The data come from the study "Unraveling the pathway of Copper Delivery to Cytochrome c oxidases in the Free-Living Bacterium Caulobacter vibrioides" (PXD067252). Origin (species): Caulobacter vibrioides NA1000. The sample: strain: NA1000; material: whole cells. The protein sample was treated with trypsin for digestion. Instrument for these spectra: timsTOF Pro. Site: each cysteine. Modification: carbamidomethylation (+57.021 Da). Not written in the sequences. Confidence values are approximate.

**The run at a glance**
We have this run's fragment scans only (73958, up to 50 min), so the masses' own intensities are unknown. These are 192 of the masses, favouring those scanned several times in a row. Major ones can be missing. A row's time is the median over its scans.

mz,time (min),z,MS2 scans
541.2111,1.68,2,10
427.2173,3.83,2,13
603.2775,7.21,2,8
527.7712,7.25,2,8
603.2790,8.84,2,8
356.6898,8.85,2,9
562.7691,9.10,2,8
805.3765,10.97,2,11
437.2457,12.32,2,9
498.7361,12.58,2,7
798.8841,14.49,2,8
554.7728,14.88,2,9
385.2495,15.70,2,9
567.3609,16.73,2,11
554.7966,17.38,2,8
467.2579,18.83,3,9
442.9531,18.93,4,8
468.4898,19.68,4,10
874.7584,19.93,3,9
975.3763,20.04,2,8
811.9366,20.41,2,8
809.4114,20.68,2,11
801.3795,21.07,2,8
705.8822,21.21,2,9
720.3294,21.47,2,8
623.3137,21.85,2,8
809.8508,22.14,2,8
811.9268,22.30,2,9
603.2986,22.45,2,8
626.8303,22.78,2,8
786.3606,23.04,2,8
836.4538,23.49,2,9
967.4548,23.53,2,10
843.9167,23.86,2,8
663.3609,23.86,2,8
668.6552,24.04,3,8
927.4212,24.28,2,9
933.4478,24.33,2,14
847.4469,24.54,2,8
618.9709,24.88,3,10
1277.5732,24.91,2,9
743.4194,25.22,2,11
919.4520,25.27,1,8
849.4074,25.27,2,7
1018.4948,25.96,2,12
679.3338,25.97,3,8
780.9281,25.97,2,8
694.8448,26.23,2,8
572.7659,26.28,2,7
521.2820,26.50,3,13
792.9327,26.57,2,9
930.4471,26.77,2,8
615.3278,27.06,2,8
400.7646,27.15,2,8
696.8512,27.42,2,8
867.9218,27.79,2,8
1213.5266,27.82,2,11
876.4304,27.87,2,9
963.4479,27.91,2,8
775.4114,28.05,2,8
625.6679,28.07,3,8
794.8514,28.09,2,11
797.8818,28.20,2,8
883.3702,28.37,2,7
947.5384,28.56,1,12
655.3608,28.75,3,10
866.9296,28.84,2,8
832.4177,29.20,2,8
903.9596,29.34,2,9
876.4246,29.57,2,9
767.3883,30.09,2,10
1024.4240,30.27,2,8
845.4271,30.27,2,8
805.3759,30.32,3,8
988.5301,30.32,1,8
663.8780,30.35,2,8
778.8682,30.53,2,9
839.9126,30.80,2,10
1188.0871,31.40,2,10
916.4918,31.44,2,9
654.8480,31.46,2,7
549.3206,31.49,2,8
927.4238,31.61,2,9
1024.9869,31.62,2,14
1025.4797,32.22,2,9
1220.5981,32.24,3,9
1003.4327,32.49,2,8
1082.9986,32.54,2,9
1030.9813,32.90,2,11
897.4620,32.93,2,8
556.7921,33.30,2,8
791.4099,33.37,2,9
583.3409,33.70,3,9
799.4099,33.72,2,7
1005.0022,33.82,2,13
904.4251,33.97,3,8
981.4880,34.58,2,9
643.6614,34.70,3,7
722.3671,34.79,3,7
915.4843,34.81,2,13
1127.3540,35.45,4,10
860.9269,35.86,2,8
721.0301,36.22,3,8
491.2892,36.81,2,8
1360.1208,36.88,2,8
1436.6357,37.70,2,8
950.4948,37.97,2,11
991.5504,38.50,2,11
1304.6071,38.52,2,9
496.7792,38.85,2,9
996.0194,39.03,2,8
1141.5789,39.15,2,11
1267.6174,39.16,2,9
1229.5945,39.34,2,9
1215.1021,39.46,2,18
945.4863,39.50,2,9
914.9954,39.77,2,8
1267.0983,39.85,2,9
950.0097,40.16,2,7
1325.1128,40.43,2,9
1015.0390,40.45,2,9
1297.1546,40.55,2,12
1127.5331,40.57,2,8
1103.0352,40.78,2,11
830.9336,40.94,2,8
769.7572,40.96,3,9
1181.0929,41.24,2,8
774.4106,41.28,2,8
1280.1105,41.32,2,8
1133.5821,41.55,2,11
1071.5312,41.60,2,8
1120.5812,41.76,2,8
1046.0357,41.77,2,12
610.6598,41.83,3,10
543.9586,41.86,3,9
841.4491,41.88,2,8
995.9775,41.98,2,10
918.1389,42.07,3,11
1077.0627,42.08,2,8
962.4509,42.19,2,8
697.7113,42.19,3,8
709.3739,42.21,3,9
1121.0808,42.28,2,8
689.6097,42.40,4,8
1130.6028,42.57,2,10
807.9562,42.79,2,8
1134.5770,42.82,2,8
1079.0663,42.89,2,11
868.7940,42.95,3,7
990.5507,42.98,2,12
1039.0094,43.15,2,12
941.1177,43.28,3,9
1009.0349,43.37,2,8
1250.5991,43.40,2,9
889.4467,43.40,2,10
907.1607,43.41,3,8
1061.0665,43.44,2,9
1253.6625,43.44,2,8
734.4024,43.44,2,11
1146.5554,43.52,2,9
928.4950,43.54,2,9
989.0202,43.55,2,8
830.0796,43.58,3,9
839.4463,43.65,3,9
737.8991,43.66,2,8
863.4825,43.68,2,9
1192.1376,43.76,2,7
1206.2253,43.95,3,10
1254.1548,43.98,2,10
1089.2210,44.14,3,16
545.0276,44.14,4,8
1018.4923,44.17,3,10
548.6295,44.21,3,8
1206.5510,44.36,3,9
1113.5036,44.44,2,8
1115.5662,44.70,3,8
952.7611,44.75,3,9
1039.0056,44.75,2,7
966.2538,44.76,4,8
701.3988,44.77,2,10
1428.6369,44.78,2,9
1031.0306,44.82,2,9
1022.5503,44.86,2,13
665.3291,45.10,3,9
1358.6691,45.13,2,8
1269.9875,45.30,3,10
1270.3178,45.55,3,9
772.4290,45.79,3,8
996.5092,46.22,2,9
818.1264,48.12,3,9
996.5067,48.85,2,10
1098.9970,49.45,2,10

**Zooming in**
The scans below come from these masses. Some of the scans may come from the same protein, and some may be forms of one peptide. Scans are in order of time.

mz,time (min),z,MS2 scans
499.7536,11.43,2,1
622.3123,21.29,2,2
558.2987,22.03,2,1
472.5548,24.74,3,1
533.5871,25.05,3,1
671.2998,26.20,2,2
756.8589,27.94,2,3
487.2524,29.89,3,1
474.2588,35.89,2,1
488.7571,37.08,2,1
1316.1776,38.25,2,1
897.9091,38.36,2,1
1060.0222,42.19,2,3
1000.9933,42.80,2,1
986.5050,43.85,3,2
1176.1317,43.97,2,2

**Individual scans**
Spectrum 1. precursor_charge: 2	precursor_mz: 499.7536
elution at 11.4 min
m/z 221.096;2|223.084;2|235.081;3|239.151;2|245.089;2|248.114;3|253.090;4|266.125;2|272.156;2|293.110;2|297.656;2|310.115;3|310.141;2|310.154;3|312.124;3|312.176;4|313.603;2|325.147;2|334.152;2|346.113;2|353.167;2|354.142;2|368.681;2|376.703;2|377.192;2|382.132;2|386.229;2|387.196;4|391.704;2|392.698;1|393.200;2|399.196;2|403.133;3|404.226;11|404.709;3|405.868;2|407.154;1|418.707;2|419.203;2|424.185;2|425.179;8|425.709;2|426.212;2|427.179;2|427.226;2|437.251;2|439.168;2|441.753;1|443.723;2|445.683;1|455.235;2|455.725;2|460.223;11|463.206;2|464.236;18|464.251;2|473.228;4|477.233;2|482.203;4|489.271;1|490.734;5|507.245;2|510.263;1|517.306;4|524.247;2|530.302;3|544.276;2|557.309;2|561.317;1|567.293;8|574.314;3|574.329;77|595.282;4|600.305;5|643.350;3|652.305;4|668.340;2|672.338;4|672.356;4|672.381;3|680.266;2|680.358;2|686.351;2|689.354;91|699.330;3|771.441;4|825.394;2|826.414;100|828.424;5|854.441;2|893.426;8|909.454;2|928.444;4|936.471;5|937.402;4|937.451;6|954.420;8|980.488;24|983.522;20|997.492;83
Annotated peaks:
y7: 826.414
y6: 689.354
y5: 574.329
y8++: 464.236
y3: 404.226
b4: 425.179
b5: 482.203
b6: 595.282
y4: 517.306
y3-NH3: 387.196
y6-NH3: 672.338
b3: 310.154
internal-HDG: 310.115
y7-H2O++: 404.709
y8-H2O: 909.454
y5-NH3: 557.309
internal-THD: 354.142
y8-H2O++: 455.235
y8-NH3++: 455.725
Candidate: ATHDGLTQR (very strong)

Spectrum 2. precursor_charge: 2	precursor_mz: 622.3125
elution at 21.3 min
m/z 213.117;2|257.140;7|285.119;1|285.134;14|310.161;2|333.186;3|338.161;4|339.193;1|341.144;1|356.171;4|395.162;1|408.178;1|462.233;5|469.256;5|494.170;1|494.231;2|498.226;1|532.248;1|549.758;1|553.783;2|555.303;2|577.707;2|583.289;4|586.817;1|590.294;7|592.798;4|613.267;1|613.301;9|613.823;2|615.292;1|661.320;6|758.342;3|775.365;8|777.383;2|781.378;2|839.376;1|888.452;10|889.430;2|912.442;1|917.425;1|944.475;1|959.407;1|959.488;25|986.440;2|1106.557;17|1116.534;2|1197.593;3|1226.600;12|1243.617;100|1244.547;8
Annotated peaks:
prec: 1243.617
y9: 959.488
y10: 1106.557
b2: 285.134
y8: 888.452
prec-H2O++: 613.301
y7: 775.365
a2: 257.140
y5: 590.294
y6: 661.320
y4: 462.233
b4: 469.256
b3: 356.171
b3-H2O: 338.161
y3: 333.186
y7-NH3: 758.342
y10++: 553.783
b9-NH3++: 498.226
Candidate: HFALNAQETGR (very strong)

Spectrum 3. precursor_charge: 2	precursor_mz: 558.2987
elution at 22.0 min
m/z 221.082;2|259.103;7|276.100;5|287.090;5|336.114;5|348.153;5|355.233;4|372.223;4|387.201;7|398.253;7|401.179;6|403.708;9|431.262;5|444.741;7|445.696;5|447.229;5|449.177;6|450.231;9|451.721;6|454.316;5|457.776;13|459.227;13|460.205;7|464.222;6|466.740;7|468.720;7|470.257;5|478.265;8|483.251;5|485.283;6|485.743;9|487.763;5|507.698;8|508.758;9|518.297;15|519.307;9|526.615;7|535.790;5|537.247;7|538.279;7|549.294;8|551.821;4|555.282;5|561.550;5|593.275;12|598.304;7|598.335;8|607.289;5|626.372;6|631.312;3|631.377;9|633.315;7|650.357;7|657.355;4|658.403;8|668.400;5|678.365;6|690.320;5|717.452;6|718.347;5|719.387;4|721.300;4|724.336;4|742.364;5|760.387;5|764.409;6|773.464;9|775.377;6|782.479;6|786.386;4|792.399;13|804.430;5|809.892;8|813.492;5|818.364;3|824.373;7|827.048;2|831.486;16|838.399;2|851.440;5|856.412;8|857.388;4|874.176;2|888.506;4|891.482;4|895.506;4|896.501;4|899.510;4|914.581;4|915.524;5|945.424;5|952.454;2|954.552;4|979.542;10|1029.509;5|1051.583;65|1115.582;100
Annotated peaks:
y8: 831.486
y5: 518.297
b8-CH4SO: 792.399
y6: 631.377
prec-H2O++: 549.294
b8: 856.412
b5: 598.304
b7-CH4SO: 678.365
y8-H2O: 813.492
b7: 742.364
y4: 431.262
b7-H2O: 724.336
b9-NH3: 952.454
b8-H2O: 838.399
Candidate: HM(ox)SLISGNIK (strong)

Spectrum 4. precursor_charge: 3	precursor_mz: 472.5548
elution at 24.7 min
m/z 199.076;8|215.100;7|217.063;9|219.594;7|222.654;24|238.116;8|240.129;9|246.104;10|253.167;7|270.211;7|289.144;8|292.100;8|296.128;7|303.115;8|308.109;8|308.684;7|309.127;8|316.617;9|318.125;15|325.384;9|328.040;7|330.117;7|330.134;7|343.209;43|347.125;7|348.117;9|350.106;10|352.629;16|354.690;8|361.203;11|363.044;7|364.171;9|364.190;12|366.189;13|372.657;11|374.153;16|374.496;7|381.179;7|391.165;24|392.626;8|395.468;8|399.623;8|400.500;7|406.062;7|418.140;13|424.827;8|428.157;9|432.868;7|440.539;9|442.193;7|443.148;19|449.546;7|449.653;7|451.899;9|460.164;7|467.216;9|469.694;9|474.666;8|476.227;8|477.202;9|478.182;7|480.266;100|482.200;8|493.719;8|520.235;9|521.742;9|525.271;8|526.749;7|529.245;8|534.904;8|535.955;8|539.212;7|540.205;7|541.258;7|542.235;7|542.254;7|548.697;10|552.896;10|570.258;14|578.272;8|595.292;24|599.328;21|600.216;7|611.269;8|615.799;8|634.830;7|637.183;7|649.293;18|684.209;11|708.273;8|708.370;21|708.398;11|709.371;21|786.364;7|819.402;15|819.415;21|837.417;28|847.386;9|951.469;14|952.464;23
Annotated peaks:
y4: 480.266
y3: 343.209
y7: 837.417
y5: 595.292
y6: 708.370
y7-H2O: 819.415
y11-NH3++: 649.293
b3: 318.125
y8: 951.469
b6: 708.273
y5-H2O++: 289.144
y6++: 354.690
y8++: 476.227
y5-NH3: 578.272
y9-NH3++: 541.258
Candidate: TDTFNELDHPAR (very strong)

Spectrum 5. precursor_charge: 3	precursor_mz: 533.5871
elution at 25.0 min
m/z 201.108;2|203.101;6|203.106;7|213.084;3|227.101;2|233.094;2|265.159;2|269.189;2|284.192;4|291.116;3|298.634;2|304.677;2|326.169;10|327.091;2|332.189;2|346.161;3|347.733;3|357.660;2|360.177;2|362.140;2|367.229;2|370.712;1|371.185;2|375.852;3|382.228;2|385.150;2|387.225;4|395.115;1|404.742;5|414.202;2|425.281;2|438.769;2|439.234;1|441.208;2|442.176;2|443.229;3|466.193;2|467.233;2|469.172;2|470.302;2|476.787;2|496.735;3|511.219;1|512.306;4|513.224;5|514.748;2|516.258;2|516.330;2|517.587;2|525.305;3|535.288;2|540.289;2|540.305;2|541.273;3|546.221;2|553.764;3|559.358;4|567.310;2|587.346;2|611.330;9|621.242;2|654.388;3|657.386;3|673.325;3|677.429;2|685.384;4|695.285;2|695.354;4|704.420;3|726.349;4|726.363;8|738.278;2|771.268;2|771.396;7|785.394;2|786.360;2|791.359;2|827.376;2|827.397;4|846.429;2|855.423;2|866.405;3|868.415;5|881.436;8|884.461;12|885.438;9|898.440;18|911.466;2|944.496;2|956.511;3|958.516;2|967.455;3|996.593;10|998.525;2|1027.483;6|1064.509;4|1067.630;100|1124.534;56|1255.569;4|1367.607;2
Annotated peaks:
y10: 1124.534
y8: 898.440
b3-H2O: 326.169
y5: 611.330
y9: 1027.483
y11: 1255.569
y7: 827.397
y6: 726.349
y10-H2O++: 553.764
y4: 540.289
internal-TEM: 362.140
y12-NH3: 1367.607
y7++: 414.202
y8-NH3++: 441.208
Candidate: LTEMPEATDAVHER (very strong)

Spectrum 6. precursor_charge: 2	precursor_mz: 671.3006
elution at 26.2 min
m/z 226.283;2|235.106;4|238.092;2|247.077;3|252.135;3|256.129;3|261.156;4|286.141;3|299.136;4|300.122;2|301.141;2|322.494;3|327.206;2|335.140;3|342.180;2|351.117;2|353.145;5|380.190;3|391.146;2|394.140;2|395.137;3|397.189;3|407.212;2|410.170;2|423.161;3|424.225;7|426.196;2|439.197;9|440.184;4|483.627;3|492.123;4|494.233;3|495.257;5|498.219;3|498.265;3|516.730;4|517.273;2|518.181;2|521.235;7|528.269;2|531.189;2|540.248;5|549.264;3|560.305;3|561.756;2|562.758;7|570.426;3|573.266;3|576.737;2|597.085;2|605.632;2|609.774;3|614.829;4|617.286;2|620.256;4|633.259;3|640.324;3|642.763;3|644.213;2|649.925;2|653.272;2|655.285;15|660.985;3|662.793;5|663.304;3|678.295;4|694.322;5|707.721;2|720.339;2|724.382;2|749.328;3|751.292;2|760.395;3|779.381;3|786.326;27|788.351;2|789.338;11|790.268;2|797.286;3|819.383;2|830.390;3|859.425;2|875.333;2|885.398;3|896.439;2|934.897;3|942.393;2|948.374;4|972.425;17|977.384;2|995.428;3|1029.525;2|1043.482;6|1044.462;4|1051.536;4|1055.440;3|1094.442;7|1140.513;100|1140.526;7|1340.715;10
Annotated peaks:
y10: 1140.513
y6: 786.326
y8: 972.425
y5: 655.285
b5-H2O: 439.197
y3: 424.225
y9: 1043.482
prec-NH3++: 662.793
y4: 495.257
b4-NH3: 353.145
y2: 261.156
b3: 299.136
b5-NH3: 440.184
internal-AY: 235.106
internal-PAS: 256.129
internal-CAY: 395.137
y7: 885.398
internal-VMC: 391.146
y10-H2O++: 561.756
Candidate: SNPASVMCAYNK (very strong)

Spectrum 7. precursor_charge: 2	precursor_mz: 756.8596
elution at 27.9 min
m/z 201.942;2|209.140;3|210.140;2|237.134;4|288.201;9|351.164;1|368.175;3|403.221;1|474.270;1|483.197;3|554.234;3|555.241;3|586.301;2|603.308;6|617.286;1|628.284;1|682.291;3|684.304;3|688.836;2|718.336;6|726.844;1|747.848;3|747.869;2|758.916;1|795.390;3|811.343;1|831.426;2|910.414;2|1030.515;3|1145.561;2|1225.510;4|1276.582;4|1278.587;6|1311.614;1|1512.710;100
Annotated peaks:
prec: 1512.710
y2: 288.201
y5: 603.308
y6: 718.336
y11: 1276.582
b11: 1225.510
b2: 237.134
b6: 682.291
y9: 1030.515
b3: 368.175
a2: 209.140
b5: 554.234
b4: 483.197
prec-H2O++: 747.848
b7: 795.390
y7: 831.426
b8: 910.414
y10: 1145.561
y6-NH3++: 351.164
y4: 474.270
Candidate: HVMDAQIDEADLR (very strong)

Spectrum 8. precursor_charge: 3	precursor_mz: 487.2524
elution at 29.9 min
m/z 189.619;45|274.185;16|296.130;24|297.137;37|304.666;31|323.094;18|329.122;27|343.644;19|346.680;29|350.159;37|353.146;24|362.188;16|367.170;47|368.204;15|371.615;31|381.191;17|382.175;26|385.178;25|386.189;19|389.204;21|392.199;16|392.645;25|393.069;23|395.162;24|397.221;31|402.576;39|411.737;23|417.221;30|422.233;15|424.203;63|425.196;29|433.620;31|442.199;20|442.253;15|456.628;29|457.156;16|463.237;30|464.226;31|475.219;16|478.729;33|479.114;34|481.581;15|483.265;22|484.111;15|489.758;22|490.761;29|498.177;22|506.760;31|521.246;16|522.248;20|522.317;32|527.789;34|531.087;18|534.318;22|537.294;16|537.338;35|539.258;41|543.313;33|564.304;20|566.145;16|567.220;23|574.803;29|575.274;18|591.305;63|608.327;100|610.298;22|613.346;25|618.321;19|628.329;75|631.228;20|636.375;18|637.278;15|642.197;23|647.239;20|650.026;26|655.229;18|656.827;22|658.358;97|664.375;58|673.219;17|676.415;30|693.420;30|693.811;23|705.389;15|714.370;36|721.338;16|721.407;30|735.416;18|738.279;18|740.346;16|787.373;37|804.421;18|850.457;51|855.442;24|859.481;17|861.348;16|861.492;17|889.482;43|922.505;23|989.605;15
Annotated peaks:
b5: 608.327
y13-H2O++: 628.329
b5-NH3: 591.305
internal-PRPALE: 664.375
b7: 850.457
y4-H2O: 367.170
y6: 539.258
b5++: 304.666
b7-NH3++: 417.221
a6: 693.420
b6: 721.407
y4: 385.178
y7: 610.298
y5: 442.199
y6-H2O: 521.246
b4: 537.294
y8-H2O: 721.338
b3-H2O: 422.233
prec-NH3+++: 481.581
Candidate: WPRPALEAPGHTGA (very strong)

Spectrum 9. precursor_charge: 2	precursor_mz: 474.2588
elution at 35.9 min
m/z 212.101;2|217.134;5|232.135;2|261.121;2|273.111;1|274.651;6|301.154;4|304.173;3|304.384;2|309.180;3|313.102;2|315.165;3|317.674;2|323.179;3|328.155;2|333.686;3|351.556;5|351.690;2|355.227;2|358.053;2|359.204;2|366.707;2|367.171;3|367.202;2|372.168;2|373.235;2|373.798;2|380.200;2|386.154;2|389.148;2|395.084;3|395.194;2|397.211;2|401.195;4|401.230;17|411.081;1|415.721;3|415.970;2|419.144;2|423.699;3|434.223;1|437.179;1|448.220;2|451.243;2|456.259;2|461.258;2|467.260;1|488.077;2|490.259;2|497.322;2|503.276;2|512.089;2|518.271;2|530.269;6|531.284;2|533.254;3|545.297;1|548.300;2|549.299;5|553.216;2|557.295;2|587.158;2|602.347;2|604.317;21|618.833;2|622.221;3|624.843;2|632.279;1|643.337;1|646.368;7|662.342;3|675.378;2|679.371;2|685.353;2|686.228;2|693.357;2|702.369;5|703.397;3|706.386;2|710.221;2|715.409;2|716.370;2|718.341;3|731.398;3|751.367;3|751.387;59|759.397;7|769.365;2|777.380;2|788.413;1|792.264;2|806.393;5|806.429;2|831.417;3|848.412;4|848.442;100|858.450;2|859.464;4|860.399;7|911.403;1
Annotated peaks:
y8: 848.442
y7: 751.387
y6: 604.317
b7++: 401.230
internal-PFRFPG: 702.369
y4: 301.154
y8-NH3: 831.417
internal-PFRF: 548.300
b8: 858.450
internal-FRF: 451.243
y5: 448.220
Candidate: VPFRFPGGA (very strong)

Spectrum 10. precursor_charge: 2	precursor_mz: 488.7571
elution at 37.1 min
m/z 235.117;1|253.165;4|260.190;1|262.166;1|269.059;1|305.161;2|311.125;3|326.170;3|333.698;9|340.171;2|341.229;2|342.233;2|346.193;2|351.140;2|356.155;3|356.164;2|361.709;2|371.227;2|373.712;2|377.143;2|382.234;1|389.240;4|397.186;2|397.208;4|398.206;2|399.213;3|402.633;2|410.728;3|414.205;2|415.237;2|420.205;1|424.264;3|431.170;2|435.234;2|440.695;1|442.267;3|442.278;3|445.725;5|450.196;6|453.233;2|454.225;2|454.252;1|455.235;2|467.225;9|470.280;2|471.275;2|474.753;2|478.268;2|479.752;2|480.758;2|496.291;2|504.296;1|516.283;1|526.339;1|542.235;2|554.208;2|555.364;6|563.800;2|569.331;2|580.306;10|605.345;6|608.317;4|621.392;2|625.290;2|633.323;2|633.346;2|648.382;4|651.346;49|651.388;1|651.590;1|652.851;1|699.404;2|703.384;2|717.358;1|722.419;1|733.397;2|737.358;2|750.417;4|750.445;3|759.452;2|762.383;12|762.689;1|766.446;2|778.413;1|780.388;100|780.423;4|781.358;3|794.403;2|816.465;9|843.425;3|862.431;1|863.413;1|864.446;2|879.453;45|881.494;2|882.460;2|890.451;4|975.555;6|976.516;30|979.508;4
Annotated peaks:
y6: 780.388
y5: 651.346
y7: 879.453
prec: 976.516
y6-H2O: 762.383
y4: 580.306
y3: 467.225
b6++: 333.698
y3-NH3: 450.196
b6-H2O: 648.382
b4: 397.208
y2: 311.125
b3: 326.170
y5-H2O: 633.346
prec-H2O++: 479.752
internal-ALR: 341.229
b7++: 415.237
y7-NH3: 862.431
internal-ALRY: 504.296
Candidate: PVEALRYE (very strong)

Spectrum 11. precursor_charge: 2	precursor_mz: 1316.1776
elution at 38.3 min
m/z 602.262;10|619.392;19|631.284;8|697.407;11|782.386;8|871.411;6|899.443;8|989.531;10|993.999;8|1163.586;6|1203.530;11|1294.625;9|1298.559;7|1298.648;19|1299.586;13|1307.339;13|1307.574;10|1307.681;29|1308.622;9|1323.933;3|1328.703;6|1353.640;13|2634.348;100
Annotated peaks: none
Candidate: unassigned

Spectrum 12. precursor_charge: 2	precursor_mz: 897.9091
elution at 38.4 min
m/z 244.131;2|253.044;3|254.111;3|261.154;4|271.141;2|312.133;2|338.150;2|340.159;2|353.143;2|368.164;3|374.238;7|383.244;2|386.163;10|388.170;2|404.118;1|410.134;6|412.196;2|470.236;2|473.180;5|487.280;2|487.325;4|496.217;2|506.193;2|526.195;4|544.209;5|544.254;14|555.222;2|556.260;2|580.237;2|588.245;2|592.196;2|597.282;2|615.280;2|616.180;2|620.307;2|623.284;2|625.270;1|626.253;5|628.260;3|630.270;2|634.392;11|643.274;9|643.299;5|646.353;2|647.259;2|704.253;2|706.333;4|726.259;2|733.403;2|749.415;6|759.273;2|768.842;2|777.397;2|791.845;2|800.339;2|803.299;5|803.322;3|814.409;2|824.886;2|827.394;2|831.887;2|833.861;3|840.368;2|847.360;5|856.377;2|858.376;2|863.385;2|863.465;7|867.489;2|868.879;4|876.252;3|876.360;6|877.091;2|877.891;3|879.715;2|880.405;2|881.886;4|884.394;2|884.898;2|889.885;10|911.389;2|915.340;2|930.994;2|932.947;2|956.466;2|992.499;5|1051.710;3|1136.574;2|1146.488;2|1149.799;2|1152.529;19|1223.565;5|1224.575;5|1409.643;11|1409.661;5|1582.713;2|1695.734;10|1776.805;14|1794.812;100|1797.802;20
Annotated peaks:
prec: 1794.812
y9: 1152.529
y11: 1409.643
y5: 634.392
y14: 1695.734
b4: 386.163
b6: 643.274
y7: 863.465
y3: 374.238
y6: 749.415
y8: 992.499
b6-NH3: 626.253
y10 isotope: 1224.575
y10: 1223.565
y2: 261.154
y4: 487.325
b3-NH3: 254.111
y2-NH3: 244.131
b5-NH3: 555.222
b3: 271.141
b6-H2O: 625.270
internal-CEN: 404.118
Candidate: VNGDWACENDFLLNK (very strong)

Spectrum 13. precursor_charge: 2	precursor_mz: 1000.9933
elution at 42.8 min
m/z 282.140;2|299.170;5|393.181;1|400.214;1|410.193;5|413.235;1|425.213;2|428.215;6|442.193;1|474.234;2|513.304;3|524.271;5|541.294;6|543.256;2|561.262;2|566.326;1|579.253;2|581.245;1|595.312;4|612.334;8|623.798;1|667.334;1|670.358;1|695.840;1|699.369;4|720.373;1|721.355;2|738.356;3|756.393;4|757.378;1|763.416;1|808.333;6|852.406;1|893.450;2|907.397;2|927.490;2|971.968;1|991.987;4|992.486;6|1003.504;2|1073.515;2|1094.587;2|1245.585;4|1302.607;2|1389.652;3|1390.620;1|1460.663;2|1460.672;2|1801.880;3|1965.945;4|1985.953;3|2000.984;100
Annotated peaks:
prec: 2000.984
b6: 612.334
b4: 428.215
prec-NH3++: 992.486
y6: 808.333
b5: 541.294
b5-NH3: 524.271
b3: 299.170
b6-NH3: 595.312
b7: 699.369
y11: 1245.585
b8: 756.393
prec-H2O++: 991.987
y17: 1801.880
a5: 513.304
y13: 1389.652
y7: 907.397
b10-NH3: 893.450
y4: 579.253
b3-NH3: 282.140
y12: 1302.607
b12: 1094.587
y14: 1460.672
y9-H2O: 1073.515
y3: 393.181
Candidate: QAVEIASGPGALVNDWMDK (very strong)

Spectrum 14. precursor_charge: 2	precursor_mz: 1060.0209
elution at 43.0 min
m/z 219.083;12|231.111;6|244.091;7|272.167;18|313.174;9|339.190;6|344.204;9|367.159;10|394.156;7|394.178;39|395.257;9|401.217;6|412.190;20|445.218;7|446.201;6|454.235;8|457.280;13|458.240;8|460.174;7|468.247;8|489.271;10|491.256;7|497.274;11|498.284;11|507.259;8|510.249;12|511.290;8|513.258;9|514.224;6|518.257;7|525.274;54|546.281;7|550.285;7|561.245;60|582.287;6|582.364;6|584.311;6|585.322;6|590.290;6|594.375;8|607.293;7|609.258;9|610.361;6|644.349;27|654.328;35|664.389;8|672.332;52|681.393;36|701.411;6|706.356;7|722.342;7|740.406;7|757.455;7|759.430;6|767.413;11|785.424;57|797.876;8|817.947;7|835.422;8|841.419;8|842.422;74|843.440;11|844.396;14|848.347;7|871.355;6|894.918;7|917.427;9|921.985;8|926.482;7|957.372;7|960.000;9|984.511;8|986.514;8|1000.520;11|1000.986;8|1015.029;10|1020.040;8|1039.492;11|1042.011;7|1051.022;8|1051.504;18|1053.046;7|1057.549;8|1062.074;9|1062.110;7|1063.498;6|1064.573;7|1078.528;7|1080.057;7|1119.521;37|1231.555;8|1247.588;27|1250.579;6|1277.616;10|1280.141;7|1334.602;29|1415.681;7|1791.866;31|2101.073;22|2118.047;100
Annotated peaks:
y7: 842.422
y4: 561.245
b6: 785.424
b4: 525.274
b5: 672.332
b3-H2O: 394.178
y10: 1119.521
b5-H2O: 654.328
y12: 1334.602
a5: 644.349
y11: 1247.588
b3: 412.190
prec-NH3++: 1051.504
y2: 272.167
b8: 1000.520
a4: 497.274
b6-H2O: 767.413
b11: 1277.616
prec-H2O++: 1051.022
y14++: 797.876
b9: 1057.549
b4-H2O: 507.259
y3: 401.217
b2-H2O: 231.111
Candidate: FTYIFISQGGYPAICEPR (very strong)

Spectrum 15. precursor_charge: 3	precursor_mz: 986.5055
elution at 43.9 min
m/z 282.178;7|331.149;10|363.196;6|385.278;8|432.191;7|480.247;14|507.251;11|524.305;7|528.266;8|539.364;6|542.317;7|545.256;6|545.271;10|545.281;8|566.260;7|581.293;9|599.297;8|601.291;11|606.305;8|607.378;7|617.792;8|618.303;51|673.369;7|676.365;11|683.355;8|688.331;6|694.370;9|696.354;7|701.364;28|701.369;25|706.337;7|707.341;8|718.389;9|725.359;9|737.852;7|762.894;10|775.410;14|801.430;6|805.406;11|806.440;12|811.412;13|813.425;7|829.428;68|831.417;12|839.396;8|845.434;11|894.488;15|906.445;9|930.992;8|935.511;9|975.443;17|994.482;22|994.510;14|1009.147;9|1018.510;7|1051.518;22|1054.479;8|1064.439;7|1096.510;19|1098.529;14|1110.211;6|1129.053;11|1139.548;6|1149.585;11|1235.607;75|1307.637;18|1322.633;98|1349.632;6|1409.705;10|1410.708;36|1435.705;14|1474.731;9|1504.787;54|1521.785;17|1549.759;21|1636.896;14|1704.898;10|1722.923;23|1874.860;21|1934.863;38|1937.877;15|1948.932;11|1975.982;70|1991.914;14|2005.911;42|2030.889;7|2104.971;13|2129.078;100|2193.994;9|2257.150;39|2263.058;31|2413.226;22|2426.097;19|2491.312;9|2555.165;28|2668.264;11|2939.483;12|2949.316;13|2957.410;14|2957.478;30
Annotated peaks:
y22: 2129.078
y14: 1322.633
y13: 1235.607
b8: 829.428
b15-H2O: 1504.787
y13++: 618.303
y23: 2257.150
b7: 701.364
b17: 1722.923
y11: 1051.518
y10: 994.482
y25: 2413.226
internal-PGDPI: 480.247
y15: 1435.705
b11: 1098.529
b8-H2O: 811.412
y5: 507.251
b3: 331.149
b17-H2O: 1704.898
b5: 545.271
b14: 1409.705
internal-PGDPIT: 581.293
y7: 725.359
b7-H2O: 683.355
y7-H2O: 707.341
b4: 432.191
a7: 673.369
a8: 801.430
y3: 363.196
Candidate: MAQTLGVQPGDPITIISPSGPATAFGSSTR (very strong)

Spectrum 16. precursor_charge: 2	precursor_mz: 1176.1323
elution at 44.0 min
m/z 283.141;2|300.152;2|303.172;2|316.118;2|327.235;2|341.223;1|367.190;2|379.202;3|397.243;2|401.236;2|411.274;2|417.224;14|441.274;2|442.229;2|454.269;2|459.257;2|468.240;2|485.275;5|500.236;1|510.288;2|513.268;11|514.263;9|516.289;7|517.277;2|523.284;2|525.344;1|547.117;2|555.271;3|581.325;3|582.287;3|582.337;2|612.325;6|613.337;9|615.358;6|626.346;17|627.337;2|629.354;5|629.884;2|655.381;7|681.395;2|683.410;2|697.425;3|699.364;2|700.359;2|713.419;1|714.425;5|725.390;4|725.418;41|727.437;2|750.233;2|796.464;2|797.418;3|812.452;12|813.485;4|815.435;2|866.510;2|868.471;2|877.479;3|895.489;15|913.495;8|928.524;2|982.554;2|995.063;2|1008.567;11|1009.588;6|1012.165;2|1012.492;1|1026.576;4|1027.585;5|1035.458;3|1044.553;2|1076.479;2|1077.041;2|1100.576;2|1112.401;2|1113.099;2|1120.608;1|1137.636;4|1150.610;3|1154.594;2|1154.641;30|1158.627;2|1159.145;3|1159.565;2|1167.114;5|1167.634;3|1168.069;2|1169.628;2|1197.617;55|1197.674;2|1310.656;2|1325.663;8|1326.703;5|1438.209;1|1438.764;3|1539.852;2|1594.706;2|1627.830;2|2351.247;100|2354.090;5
Annotated peaks:
prec: 2351.247
y12: 1197.617
b8: 725.418
b12: 1154.641
b7: 626.346
b10-H2O: 895.489
y4: 417.224
b9: 812.452
b6: 513.268
b11-H2O: 1008.567
b10: 913.495
y13: 1325.663
y5: 516.289
y6: 615.358
y7: 714.425
a6: 485.275
b11 isotope: 1027.585
prec-H2O++: 1167.114
b11: 1026.576
b12-NH3: 1137.636
y8: 813.485
a8: 697.425
prec-NH3++: 1167.634
y14: 1438.764
internal-GIE: 300.152
y3: 303.172
y8-NH3: 796.464
y9: 928.524
internal-LVST: 401.236
y11: 1100.576
internal-QPG: 283.141
b5: 442.229
Candidate: AGIEAALVSTLQPGDDVVVVNAGR (very strong)

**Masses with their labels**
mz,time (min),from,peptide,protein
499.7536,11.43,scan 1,ATHDGLTQR,Metal-dependent hydrolase (A0A0H3C7N9)
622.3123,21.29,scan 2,HFALNAQETGR,Beta-glucosidase (A0A0H3C8A9)
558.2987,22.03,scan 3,HM(ox)SLISGNIK,Lipoprotein releasing system transmembrane protein lolE (A0A0H3C9A2)
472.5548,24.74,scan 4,TDTFNELDHPAR,Serine-pyruvate aminotransferase (A0A0H3CB84)
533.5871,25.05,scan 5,LTEMPEATDAVHER,histidine kinase (A0A0H3C350)
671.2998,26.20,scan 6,SNPASVMCAYNK,Beta-glucosidase (A0A0H3C8A9)
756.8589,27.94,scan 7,HVMDAQIDEADLR,Beta-glucosidase (A0A0H3C8A9)
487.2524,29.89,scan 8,WPRPALEAPGHTGA,histidine kinase (A0A0H3C350)
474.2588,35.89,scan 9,VPFRFPGGA,Uncharacterized protein (A0A0H3C8V0)
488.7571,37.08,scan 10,PVEALRYE,Lipoprotein releasing system transmembrane protein lolE (A0A0H3C9A2)
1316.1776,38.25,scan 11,unknown,-
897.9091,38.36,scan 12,VNGDWACENDFLLNK,Beta-glucosidase (A0A0H3C8A9)
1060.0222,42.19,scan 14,FTYIFISQGGYPAICEPR,Metal-dependent hydrolase (A0A0H3C7N9)
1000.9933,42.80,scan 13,QAVEIASGPGALVNDWMDK,Lipoprotein releasing system transmembrane protein lolE (A0A0H3C9A2)
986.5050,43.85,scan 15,MAQTLGVQPGDPITIISPSGPATAFGSSTR,Lipoprotein releasing system transmembrane protein lolE (A0A0H3C9A2)
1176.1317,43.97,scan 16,AGIEAALVSTLQPGDDVVVVNAGR,Serine-pyruvate aminotransferase (A0A0H3CB84)

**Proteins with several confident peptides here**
- Scans 1 and 14: 2 peptides of Metal-dependent hydrolase (CCNA_01897, A0A0H3C7N9). These scans cover residues 115-141 of its 268 residues.
- Scans 2, 6, 7 and 12: 4 peptides of Beta-glucosidase (CCNA_01832, A0A0H3C8A9). These scans cover residues 213-236 and 250-276 of its 762 residues.
- Scans 3, 10, 13 and 15: 4 peptides of Lipoprotein releasing system transmembrane protein lolE (CCNA_02007, A0A0H3C9A2). These scans cover residues 133-142, 165-194, 251-269 and 419-426 of its 426 residues.
- Scans 4 and 16: 2 peptides of Serine-pyruvate aminotransferase (CCNA_02687, A0A0H3CB84). These scans cover residues 21-32 and 93-116 of its 426 residues.
- Scans 5 and 8: 2 peptides of histidine kinase (CCNA_00248, A0A0H3C350). These scans cover residues 294-307 and 453-466 of its 466 residues.